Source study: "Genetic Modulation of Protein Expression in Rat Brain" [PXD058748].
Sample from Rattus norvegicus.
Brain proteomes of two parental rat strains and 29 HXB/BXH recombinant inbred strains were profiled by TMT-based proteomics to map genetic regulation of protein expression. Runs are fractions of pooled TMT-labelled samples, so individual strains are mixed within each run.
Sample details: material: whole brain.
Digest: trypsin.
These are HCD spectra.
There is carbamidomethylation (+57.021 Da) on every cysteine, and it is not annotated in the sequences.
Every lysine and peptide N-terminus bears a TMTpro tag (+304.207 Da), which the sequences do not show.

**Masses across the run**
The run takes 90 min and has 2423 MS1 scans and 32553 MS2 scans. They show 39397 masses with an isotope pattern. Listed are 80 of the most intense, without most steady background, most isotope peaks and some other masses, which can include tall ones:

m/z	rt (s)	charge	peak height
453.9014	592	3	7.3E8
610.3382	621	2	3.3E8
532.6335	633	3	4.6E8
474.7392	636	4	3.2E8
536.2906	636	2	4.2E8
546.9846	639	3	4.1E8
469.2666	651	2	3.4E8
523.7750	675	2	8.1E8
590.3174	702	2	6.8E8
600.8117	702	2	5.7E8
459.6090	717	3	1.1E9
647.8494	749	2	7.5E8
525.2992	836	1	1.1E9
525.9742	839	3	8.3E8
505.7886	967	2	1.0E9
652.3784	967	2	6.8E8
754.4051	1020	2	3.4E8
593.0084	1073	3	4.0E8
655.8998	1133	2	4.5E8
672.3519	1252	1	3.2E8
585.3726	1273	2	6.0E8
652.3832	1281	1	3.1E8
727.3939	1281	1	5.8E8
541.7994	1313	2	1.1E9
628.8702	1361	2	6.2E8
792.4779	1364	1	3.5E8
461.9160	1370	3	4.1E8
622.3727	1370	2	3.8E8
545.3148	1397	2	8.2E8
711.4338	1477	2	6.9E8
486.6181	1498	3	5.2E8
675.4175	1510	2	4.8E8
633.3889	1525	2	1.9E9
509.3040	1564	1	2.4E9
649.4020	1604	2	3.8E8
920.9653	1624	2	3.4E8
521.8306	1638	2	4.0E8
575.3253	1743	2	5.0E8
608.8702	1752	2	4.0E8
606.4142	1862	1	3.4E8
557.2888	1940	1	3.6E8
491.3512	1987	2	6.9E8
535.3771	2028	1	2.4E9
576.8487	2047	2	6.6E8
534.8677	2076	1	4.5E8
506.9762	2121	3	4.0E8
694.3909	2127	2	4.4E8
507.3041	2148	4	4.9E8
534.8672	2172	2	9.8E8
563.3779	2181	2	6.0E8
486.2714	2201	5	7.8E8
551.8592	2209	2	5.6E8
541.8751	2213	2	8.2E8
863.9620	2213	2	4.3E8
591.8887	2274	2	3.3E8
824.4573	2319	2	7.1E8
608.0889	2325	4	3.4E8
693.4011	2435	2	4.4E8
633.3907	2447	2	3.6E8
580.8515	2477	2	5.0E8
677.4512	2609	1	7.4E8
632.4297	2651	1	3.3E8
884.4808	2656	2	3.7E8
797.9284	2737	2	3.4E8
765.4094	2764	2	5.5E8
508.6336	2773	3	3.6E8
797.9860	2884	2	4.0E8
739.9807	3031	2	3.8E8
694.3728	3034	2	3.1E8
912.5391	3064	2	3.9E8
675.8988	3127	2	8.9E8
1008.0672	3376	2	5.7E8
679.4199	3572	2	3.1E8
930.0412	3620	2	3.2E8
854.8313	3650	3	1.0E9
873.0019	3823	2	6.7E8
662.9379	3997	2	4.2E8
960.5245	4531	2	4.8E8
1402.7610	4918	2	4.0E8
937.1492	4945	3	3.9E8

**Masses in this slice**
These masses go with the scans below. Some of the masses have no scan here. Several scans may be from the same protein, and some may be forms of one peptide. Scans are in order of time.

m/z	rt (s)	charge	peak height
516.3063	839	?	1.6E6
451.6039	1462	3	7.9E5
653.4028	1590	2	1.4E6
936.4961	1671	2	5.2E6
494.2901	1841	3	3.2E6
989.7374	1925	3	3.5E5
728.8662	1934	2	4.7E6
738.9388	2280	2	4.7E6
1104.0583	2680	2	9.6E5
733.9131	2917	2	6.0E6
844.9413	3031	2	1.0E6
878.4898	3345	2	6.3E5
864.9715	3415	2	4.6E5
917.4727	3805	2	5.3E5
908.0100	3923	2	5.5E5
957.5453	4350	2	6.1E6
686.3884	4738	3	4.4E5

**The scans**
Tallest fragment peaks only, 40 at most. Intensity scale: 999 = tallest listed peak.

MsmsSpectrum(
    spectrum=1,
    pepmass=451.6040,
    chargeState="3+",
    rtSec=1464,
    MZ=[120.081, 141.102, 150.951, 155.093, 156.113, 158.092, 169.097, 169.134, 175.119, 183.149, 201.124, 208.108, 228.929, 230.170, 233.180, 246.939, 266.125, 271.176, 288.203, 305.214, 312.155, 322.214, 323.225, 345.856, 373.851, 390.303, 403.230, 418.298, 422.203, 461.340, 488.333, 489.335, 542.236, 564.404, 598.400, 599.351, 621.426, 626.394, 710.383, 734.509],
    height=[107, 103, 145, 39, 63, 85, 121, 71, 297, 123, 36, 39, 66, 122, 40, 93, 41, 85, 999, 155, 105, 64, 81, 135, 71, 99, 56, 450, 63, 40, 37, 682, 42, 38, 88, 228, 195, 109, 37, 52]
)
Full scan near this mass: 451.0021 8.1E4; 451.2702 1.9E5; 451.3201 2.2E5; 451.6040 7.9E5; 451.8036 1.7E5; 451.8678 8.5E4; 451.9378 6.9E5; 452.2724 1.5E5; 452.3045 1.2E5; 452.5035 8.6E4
Leading candidate: LAHQPVDLR
Confidence: very strong, 99%
Source protein: Autophagy related 2B (Atg2b, F1MAF8)
Labelled peaks: 158.09 y1-NH3, 175.12 y1, 266.13 int. HQ, 271.18 y2-NH3, 288.20 y2, 305.21 whole tag, 312.16 int. PVD, 390.30 a1, 403.23 y3, 418.30 b1, 461.34 a2, 489.34 b2, 598.40 a3, 599.35 y5, 626.39 b3, 710.38 y6-NH3

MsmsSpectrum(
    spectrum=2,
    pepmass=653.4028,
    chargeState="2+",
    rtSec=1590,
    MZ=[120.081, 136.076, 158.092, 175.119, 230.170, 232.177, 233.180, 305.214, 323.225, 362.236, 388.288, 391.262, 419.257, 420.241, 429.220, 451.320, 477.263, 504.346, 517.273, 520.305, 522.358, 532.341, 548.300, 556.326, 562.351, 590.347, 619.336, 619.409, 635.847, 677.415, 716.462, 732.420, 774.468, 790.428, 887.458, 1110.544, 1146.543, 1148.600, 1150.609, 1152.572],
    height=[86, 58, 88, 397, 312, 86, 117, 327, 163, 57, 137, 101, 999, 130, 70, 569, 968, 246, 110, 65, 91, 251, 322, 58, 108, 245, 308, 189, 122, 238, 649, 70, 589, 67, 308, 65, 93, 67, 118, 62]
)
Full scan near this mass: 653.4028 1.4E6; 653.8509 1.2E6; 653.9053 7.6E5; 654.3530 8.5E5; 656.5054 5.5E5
Leading candidate: GDIPPAK
Confidence: very strong, 99%
Source protein: CRACD like (Cracdl, A0A8I6AQQ3)
Labelled peaks: 305.21 whole tag, 362.24 b1, 451.32 y1, 477.26 b2, 504.35 y2-H2O, 522.36 y2, 562.35 a3, 590.35 b3, 619.41 y3, 716.46 y4

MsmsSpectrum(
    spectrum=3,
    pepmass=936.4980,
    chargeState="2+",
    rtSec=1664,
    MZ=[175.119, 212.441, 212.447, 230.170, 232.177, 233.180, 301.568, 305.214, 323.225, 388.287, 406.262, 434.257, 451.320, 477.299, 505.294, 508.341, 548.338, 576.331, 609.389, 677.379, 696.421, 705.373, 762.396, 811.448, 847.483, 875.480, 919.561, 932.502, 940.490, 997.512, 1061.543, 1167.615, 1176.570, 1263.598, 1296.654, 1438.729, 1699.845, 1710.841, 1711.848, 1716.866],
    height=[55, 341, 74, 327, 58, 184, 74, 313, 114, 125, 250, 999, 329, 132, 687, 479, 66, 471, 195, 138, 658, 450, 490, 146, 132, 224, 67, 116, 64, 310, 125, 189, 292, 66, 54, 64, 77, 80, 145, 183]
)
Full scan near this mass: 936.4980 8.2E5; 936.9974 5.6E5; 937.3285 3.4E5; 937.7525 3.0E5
Leading candidate: EAAEGLGEDSTGK
Confidence: very strong, 99%
Source protein: CRACD like (Cracdl, A0A8I6AQQ3)
Labelled peaks: 305.21 whole tag, 406.26 a1, 434.26 b1, 451.32 y1, 477.30 a2, 505.29 b2, 508.34 y2, 548.34 a3, 576.33 b3, 609.39 y3, 677.38 a4, 696.42 y4, 705.37 b4, 762.40 b5, 811.45 y5, 847.48 a6, 875.48 b6, 932.50 b7, 940.49 y6, 997.51 y7, 1061.54 b8, 1167.62 y9, 1176.57 b9, 1263.60 b10, 1296.65 y10, 1438.73 y12

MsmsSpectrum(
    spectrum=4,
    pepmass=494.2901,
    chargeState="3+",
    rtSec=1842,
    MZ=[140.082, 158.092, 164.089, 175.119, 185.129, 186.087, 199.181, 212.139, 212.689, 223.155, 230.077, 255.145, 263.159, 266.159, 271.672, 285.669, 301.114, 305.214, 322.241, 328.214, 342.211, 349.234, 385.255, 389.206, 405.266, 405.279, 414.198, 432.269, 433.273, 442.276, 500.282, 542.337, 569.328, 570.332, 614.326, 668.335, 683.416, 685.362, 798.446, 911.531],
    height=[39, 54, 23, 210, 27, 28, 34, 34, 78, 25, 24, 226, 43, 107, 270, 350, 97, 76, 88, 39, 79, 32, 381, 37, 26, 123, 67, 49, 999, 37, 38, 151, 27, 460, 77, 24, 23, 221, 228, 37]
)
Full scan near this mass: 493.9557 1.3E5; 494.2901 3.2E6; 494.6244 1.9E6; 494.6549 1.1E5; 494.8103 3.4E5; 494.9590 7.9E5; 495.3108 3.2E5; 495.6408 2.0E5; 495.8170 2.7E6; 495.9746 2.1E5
Leading candidate: QHLLANDIPR
Confidence: very strong, 99%
Source protein: small monomeric GTPase (Rab33b, A6JV69)
Labelled peaks: 158.09 y1-NH3, 175.12 y1, 185.13 int. LA, 186.09 int. AN, 230.08 int. ND, 255.15 y2-NH3, 285.67 b2 2+, 301.11 int. AND, 305.21 whole tag, 342.21 b3 2+, 385.26 y3, 405.28 a1, 414.20 int. LAND, 433.27 b1, 500.28 y4, 542.34 a2, 570.33 b2, 614.33 y5, 668.34 y6-NH3, 683.42 b3, 685.36 y6, 798.45 y7, 911.53 y8

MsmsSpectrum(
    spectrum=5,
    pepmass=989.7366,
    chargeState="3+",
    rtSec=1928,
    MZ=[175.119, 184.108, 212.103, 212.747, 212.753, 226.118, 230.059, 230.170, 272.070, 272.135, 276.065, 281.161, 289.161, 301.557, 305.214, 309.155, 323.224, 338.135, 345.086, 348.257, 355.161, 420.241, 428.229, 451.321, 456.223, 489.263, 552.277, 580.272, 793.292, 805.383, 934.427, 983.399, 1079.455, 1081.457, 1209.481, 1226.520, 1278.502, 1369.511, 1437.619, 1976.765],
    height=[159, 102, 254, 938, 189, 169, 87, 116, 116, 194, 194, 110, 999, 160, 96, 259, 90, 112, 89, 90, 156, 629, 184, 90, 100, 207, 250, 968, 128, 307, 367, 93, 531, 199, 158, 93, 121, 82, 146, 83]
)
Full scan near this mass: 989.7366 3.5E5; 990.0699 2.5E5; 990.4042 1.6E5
Leading candidate: DCPQECDCPPNFPTAM[+15.9949]YCDNR
Confidence: strong, 90%
Source protein: Fibromodulin (Fmod, P50609)
Labelled peaks: 175.12 y1, 184.11 int. PN-CO, 212.10 int. PN, 226.12 int. PQ, 272.14 y2-NH3, 276.07 int. CD, 289.16 y2, 305.21 whole tag, 309.16 int. PPN, 355.16 int. PQE, 420.24 b1, 456.22 int. PPNF, 552.28 a2, 580.27 b2, 805.38 b4, 934.43 b5, 1079.46 y9-CH4SO, 1209.48 b7, 1226.52 y10-CH4SO, 1369.51 b8, 1437.62 y12-CH4SO

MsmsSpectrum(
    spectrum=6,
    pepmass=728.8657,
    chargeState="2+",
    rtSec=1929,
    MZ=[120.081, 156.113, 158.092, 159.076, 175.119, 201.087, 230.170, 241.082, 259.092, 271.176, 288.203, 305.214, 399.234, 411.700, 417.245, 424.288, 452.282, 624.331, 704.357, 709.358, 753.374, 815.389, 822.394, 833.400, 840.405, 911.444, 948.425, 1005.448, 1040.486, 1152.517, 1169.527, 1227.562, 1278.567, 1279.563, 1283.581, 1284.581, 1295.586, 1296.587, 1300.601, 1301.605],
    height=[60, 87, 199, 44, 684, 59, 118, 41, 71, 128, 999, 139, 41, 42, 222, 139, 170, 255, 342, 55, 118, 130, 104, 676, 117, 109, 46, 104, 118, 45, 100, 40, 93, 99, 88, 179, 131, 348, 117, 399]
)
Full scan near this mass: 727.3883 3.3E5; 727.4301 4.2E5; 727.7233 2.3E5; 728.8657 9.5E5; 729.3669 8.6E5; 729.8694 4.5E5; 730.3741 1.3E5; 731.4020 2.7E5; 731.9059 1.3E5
Leading candidate: FGDESAEEIR
Confidence: very strong, 99%
Source protein: Protein odr-4 homolog (Odr4, A0A8I6AVP7)
Labelled peaks: 120.08 immonium F, 158.09 y1-NH3, 159.08 int. SA, 175.12 y1, 201.09 int. AE, 241.08 int. EE-H2O, 259.09 int. EE, 271.18 y2-NH3, 288.20 y2, 305.21 whole tag, 399.23 y3-H2O, 417.25 y3, 424.29 a1, 452.28 b1, 624.33 b3, 704.36 y6, 753.37 b4, 815.39 y7-H2O, 822.39 b5-H2O, 833.40 y7, 840.41 b5, 911.44 b6, 948.43 y8, 1005.45 y9, 1040.49 b7, 1169.53 b8

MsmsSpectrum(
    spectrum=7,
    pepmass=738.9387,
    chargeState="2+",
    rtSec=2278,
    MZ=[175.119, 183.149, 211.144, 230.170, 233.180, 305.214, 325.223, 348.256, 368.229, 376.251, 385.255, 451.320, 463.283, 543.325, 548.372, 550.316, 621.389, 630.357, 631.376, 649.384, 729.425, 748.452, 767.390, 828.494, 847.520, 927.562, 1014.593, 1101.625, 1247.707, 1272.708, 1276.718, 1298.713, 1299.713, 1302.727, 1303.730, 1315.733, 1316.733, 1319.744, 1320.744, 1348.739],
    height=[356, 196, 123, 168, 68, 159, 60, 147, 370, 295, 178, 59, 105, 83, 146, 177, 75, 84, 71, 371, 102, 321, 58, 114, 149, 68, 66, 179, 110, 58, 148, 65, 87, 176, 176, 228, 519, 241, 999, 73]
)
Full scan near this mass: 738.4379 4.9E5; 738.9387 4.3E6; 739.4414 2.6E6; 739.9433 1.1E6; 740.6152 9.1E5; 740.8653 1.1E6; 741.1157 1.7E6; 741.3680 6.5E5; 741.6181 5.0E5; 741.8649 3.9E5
Leading candidate: ASSVVVSGTPIR
Confidence: very strong, 99%
Source protein: Fumarylacetoacetase (Fah, P25093)
Labelled peaks: 175.12 y1, 183.15 int. PI-CO, 211.14 int. PI, 305.21 whole tag, 348.26 a1, 368.23 y3-NH3, 376.25 b1, 385.26 y3, 463.28 b2, 543.33 y5, 550.32 b3, 621.39 a4, 630.36 y6, 631.38 b4-H2O, 649.38 b4, 729.43 y7, 748.45 b5, 828.49 y8, 847.52 b6, 927.56 y9, 1014.59 y10, 1101.63 y11

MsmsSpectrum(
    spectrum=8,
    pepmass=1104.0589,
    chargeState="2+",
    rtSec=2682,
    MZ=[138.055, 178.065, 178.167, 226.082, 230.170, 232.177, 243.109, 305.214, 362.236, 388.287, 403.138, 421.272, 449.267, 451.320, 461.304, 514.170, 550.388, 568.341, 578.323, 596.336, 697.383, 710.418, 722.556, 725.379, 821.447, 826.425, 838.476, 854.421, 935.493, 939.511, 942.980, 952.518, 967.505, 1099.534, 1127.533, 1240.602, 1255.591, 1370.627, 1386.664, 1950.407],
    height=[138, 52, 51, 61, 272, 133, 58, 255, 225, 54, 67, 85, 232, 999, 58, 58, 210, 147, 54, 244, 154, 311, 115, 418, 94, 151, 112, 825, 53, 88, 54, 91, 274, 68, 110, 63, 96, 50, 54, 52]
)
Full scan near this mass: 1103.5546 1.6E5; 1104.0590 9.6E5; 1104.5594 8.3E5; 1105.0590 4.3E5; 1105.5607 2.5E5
Leading candidate: GSFEELCQNQCVK
Confidence: very strong, 99%
Source protein: Long-chain-fatty-acid--CoA ligase 5 (Acsl5, O88813)
Labelled peaks: 243.11 int. QN, 305.21 whole tag, 362.24 b1, 403.14 int. CQN, 421.27 a2, 449.27 b2, 451.32 y1, 550.39 y2, 568.34 a3, 578.32 b3-H2O, 596.34 b3, 697.38 a4, 710.42 y3, 725.38 b4, 821.45 y4-NH3, 826.43 a5, 838.48 y4, 854.42 b5, 935.49 y5-NH3, 939.51 a6, 952.52 y5, 967.51 b6, 1099.53 a7, 1127.53 b7, 1240.60 y7, 1255.59 b8

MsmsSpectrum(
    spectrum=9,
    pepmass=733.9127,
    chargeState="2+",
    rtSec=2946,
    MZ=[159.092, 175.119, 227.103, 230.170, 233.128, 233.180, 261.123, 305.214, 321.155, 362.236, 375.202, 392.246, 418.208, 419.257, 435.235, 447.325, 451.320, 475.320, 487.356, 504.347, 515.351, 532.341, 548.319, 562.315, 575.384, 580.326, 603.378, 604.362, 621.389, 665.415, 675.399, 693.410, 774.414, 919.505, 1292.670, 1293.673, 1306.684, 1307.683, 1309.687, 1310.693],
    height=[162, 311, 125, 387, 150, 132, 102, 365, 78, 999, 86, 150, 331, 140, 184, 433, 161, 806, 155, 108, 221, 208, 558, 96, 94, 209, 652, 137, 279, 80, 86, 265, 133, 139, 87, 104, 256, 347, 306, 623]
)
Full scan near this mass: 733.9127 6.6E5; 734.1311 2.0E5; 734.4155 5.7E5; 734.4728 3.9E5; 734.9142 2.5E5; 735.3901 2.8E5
Leading candidate: SSTLPELPYR
Confidence: very strong, 99%
Source protein: Phenylalanine--tRNA ligase beta subunit (Farsb, Q68FT7)
Labelled peaks: 175.12 y1, 305.21 whole tag, 321.16 y2-NH3, 392.25 b1, 418.21 y3-NH3, 435.24 y3, 548.32 y4, 562.32 b3-H2O, 580.33 b3, 665.42 a4, 675.40 b4-H2O, 693.41 b4, 774.41 y6, 919.51 b6

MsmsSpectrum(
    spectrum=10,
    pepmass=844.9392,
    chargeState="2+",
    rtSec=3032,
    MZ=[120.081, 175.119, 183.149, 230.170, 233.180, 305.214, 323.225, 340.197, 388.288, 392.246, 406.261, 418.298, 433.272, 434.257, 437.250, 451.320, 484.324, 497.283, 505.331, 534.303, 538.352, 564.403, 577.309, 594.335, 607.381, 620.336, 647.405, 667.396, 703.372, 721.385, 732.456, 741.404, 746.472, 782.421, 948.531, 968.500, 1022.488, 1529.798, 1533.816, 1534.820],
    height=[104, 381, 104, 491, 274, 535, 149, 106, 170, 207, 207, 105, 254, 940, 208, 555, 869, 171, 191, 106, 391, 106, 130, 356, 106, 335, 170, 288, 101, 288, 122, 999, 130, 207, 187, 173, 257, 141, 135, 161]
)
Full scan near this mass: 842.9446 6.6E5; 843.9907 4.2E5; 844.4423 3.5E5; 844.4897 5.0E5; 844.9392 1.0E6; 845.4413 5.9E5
Leading candidate: EWTWDESK
Confidence: very strong, 99%
Source protein: Carboxyl-terminal PDZ ligand of neuronal nitric oxide synthase protein (Nos1ap, O54960)
Labelled peaks: 305.21 whole tag, 406.26 a1, 434.26 b1, 451.32 y1, 538.35 y2, 620.34 b2, 667.40 y3, 703.37 b3-H2O, 721.39 b3, 782.42 y4, 968.50 y5, 1022.49 b5
Further peaks fit a co-eluting peptide: QTLVSDFPPPAGR (2+, m/z 844.97): 175.12 y1, 497.28 y5, 594.34 y6, 647.41 b3, 741.40 y7, 746.47 b4, 948.53 b6

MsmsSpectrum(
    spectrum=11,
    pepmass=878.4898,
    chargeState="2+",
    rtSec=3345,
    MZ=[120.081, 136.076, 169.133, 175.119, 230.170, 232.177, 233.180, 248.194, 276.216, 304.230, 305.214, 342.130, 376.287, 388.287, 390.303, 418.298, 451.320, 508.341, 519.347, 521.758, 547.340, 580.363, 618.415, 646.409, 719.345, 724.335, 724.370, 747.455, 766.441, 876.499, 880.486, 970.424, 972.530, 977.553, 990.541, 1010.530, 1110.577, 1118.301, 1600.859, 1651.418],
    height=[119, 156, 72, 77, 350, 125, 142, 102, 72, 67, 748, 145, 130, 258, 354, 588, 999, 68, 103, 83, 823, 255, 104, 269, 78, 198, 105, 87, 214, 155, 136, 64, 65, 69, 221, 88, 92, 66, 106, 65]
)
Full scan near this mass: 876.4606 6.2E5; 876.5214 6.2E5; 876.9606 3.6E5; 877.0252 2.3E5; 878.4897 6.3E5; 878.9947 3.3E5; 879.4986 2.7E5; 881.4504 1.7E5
Leading candidate: LEVTENWEK
Confidence: very strong, 99%
Source protein: Trimethylguanosine synthase (Tgs1, P85107)
Labelled peaks: 305.21 whole tag, 390.30 a1, 418.30 b1, 451.32 y1, 519.35 a2, 547.34 b2, 580.36 y2, 618.42 a3, 646.41 b3, 747.46 b4, 766.44 y3, 876.50 b5, 880.49 y4, 972.53 b6-H2O, 990.54 b6, 1110.58 y6

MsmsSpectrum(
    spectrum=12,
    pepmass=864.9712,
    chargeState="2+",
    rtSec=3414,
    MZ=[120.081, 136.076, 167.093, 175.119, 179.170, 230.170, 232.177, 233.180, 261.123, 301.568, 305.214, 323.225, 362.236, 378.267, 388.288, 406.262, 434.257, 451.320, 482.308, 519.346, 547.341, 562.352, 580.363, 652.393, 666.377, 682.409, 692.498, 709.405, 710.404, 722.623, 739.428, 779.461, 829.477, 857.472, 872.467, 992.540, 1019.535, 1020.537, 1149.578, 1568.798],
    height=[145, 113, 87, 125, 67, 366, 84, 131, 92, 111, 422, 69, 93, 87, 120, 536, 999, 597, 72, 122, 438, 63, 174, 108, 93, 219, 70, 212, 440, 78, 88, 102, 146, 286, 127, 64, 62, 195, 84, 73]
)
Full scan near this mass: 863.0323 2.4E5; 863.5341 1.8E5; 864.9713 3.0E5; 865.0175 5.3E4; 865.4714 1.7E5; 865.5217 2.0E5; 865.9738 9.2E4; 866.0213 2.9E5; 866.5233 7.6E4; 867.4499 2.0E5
Leading candidate: ELYFYEEK
Confidence: very strong, 99%
Source protein: Transcription initiation factor TFIID subunit 6 (Taf6, Q63801)
Labelled peaks: 120.08 immonium F, 136.08 immonium Y, 305.21 whole tag, 406.26 a1, 434.26 b1, 451.32 y1, 519.35 a2, 547.34 b2, 562.35 y2-H2O, 580.36 y2, 682.41 a3, 709.41 y3, 710.40 b3, 829.48 a4, 857.47 b4, 872.47 y4, 992.54 a5, 1019.54 y5, 1020.54 b5, 1149.58 b6
Further peaks fit a co-eluting peptide: TPYIVLSGSGK (2+, m/z 865.52): 652.39 y4, 666.38 b3, 739.43 y5, 779.46 b4

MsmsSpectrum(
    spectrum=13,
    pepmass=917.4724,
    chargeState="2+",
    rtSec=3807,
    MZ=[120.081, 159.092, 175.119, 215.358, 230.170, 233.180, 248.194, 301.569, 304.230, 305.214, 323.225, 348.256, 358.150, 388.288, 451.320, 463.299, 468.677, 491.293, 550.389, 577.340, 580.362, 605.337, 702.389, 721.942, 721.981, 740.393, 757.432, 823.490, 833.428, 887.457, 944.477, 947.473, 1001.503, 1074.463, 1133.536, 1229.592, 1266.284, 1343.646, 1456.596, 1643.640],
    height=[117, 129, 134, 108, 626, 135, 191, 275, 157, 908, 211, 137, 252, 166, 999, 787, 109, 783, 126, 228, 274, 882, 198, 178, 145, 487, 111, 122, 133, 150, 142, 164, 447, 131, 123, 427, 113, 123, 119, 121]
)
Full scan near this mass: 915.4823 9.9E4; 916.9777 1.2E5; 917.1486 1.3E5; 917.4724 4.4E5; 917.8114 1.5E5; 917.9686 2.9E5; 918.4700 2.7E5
Leading candidate: WNPMGGFCEK
Confidence: strong, 90%
Source protein: Tectonin beta-propeller repeat-containing protein 1 (Tecpr1, Q3ZBA0)
Labelled peaks: 120.08 immonium F, 159.09 immonium W, 305.21 whole tag, 451.32 y1, 463.30 a1, 491.29 b1, 577.34 a2, 580.36 y2, 605.34 b2, 702.39 b3, 740.39 y3, 833.43 b4, 887.46 y4, 944.48 y5, 947.47 b6, 1001.50 y6, 1229.59 y8, 1343.65 y9

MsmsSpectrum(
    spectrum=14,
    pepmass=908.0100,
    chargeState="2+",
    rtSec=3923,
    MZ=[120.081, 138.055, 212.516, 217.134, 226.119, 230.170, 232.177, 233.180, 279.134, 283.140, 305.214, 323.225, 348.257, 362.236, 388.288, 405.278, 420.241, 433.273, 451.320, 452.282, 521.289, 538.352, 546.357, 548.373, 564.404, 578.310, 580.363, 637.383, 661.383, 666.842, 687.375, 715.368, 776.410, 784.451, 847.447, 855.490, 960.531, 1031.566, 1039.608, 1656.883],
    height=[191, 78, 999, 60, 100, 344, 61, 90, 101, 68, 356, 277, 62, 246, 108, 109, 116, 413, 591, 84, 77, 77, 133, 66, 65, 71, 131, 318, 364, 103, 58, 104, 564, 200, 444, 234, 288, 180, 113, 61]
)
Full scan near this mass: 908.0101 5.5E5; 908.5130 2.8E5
Leading candidate: GALDDAIAFGEK
Confidence: very strong, 99%
Source protein: Inactive tyrosine-protein kinase PEAK1 (Peak1, D4A563)
Labelled peaks: 120.08 immonium F, 305.21 whole tag, 362.24 b1, 405.28 a2, 433.27 b2, 451.32 y1, 546.36 b3, 580.36 y2, 637.38 y3, 661.38 b4, 776.41 b5, 784.45 y4, 847.45 b6, 855.49 y5, 960.53 b7, 1031.57 b8, 1039.61 y7

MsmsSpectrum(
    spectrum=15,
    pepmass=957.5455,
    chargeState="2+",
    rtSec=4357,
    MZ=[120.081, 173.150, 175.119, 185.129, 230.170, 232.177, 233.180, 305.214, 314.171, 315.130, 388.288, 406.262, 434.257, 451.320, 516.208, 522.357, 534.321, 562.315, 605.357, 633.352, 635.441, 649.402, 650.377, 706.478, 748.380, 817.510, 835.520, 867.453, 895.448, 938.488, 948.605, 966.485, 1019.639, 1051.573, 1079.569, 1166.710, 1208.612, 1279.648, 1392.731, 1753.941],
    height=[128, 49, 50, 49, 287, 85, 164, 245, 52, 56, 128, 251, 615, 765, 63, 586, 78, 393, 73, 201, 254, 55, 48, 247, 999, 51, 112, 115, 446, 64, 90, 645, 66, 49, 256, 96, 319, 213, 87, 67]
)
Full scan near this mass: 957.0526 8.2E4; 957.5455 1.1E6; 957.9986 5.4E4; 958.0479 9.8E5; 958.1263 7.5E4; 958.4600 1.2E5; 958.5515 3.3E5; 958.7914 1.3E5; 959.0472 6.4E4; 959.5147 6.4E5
Leading candidate: EQADFAIEALAK
Confidence: weak, 55%
Other contenders: EQADFALEALAK (weak, 40%)
These differ only by I and L, which have the same mass.
Source protein: Myosin-9 (Myh9, Q62812) (or a close relative)
Labelled peaks for the first candidate: 120.08 immonium F, 185.13 int. AI, 305.21 whole tag, 314.17 int. AIE, 315.13 int. QAD, 406.26 a1, 434.26 b1, 451.32 y1, 522.36 y2, 534.32 a2, 562.32 b2, 605.36 a3, 633.35 b3, 635.44 y3, 706.48 y4, 748.38 b4, 817.51 y5-H2O, 835.52 y5, 867.45 a5, 895.45 b5, 938.49 a6, 948.61 y6, 966.49 b6, 1019.64 y7, 1051.57 a7, 1079.57 b7, 1166.71 y8, 1208.61 b8, 1279.65 b9, 1392.73 b10

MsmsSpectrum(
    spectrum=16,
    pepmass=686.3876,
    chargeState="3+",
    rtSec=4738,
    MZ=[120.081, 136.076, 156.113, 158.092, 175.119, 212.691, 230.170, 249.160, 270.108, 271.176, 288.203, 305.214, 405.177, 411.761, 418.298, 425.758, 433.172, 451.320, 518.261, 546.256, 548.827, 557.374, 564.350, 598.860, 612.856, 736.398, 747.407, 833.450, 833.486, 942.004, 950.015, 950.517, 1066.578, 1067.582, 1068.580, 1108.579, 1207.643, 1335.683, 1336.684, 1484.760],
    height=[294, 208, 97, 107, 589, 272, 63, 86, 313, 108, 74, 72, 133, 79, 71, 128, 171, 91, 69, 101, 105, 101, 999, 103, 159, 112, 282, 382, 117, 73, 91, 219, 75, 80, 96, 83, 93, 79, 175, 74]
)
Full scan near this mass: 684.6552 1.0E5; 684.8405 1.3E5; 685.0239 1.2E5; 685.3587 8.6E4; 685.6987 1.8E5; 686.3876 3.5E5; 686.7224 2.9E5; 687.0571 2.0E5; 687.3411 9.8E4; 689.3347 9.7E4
Leading candidate: LRFEVFQPGDYIIR
Confidence: very strong, 99%
Source protein: Potassium/sodium hyperpolarization-activated cyclic nucleotide-gated channel 1 (Hcn1, Q9JKB0) (or a close relative)
Labelled peaks: 120.08 immonium F, 136.08 immonium Y, 158.09 y1-NH3, 175.12 y1, 270.11 int. PGD, 271.18 y2-NH3, 288.20 y2, 305.21 whole tag, 418.30 b1, 425.76 b4 2+, 433.17 int. PGDY, 546.26 int. PGDYI, 548.83 b6 2+, 557.37 b2-NH3, 564.35 y4, 612.86 b7 2+, 736.40 y6, 747.41 b10 2+, 833.45 y7, 833.49 b4-NH3, 1108.58 y9, 1207.64 y10, 1336.68 y11

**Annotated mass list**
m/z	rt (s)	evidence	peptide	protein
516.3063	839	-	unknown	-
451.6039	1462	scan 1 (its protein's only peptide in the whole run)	LAHQPVDLR	Atg2b (rests on one peptide)
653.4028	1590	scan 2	GDIPPAK	Cracdl
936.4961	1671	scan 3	EAAEGLGEDSTGK	Cracdl
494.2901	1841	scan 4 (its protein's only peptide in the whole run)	QHLLANDIPR	Rab33b (rests on one peptide)
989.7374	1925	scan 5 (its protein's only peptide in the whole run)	DCPQECDCPPNFPTAM[+15.9949]YCDNR	Fmod (rests on one peptide)
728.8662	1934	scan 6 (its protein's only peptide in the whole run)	FGDESAEEIR	Odr4 (rests on one peptide)
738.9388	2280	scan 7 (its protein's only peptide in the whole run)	ASSVVVSGTPIR	Fah (rests on one peptide)
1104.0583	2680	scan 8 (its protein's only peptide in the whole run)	GSFEELCQNQCVK	Acsl5 (rests on one peptide)
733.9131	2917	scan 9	SSTLPELPYR	Farsb
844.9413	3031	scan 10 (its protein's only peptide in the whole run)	EWTWDESK	Nos1ap (rests on one peptide)
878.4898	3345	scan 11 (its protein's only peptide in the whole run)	LEVTENWEK	Tgs1 (rests on one peptide)
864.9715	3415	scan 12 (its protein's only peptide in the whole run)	ELYFYEEK	Taf6 (rests on one peptide)
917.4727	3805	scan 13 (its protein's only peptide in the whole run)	WNPMGGFCEK	Tecpr1 (rests on one peptide)
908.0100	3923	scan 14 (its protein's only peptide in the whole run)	GALDDAIAFGEK	Peak1 (rests on one peptide)
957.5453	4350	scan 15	EQADFAIEALAK (I or L uncertain)	Myh9 (or a close relative)
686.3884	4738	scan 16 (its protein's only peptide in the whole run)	LRFEVFQPGDYIIR	Hcn1 (or a close relative) (rests on one peptide)

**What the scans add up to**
- Scans 2 and 3: 2 peptides of CRACD like (Cracdl, A0A8I6AQQ3). These scans cover residues 41-53 and 643-649 of its 1160 residues.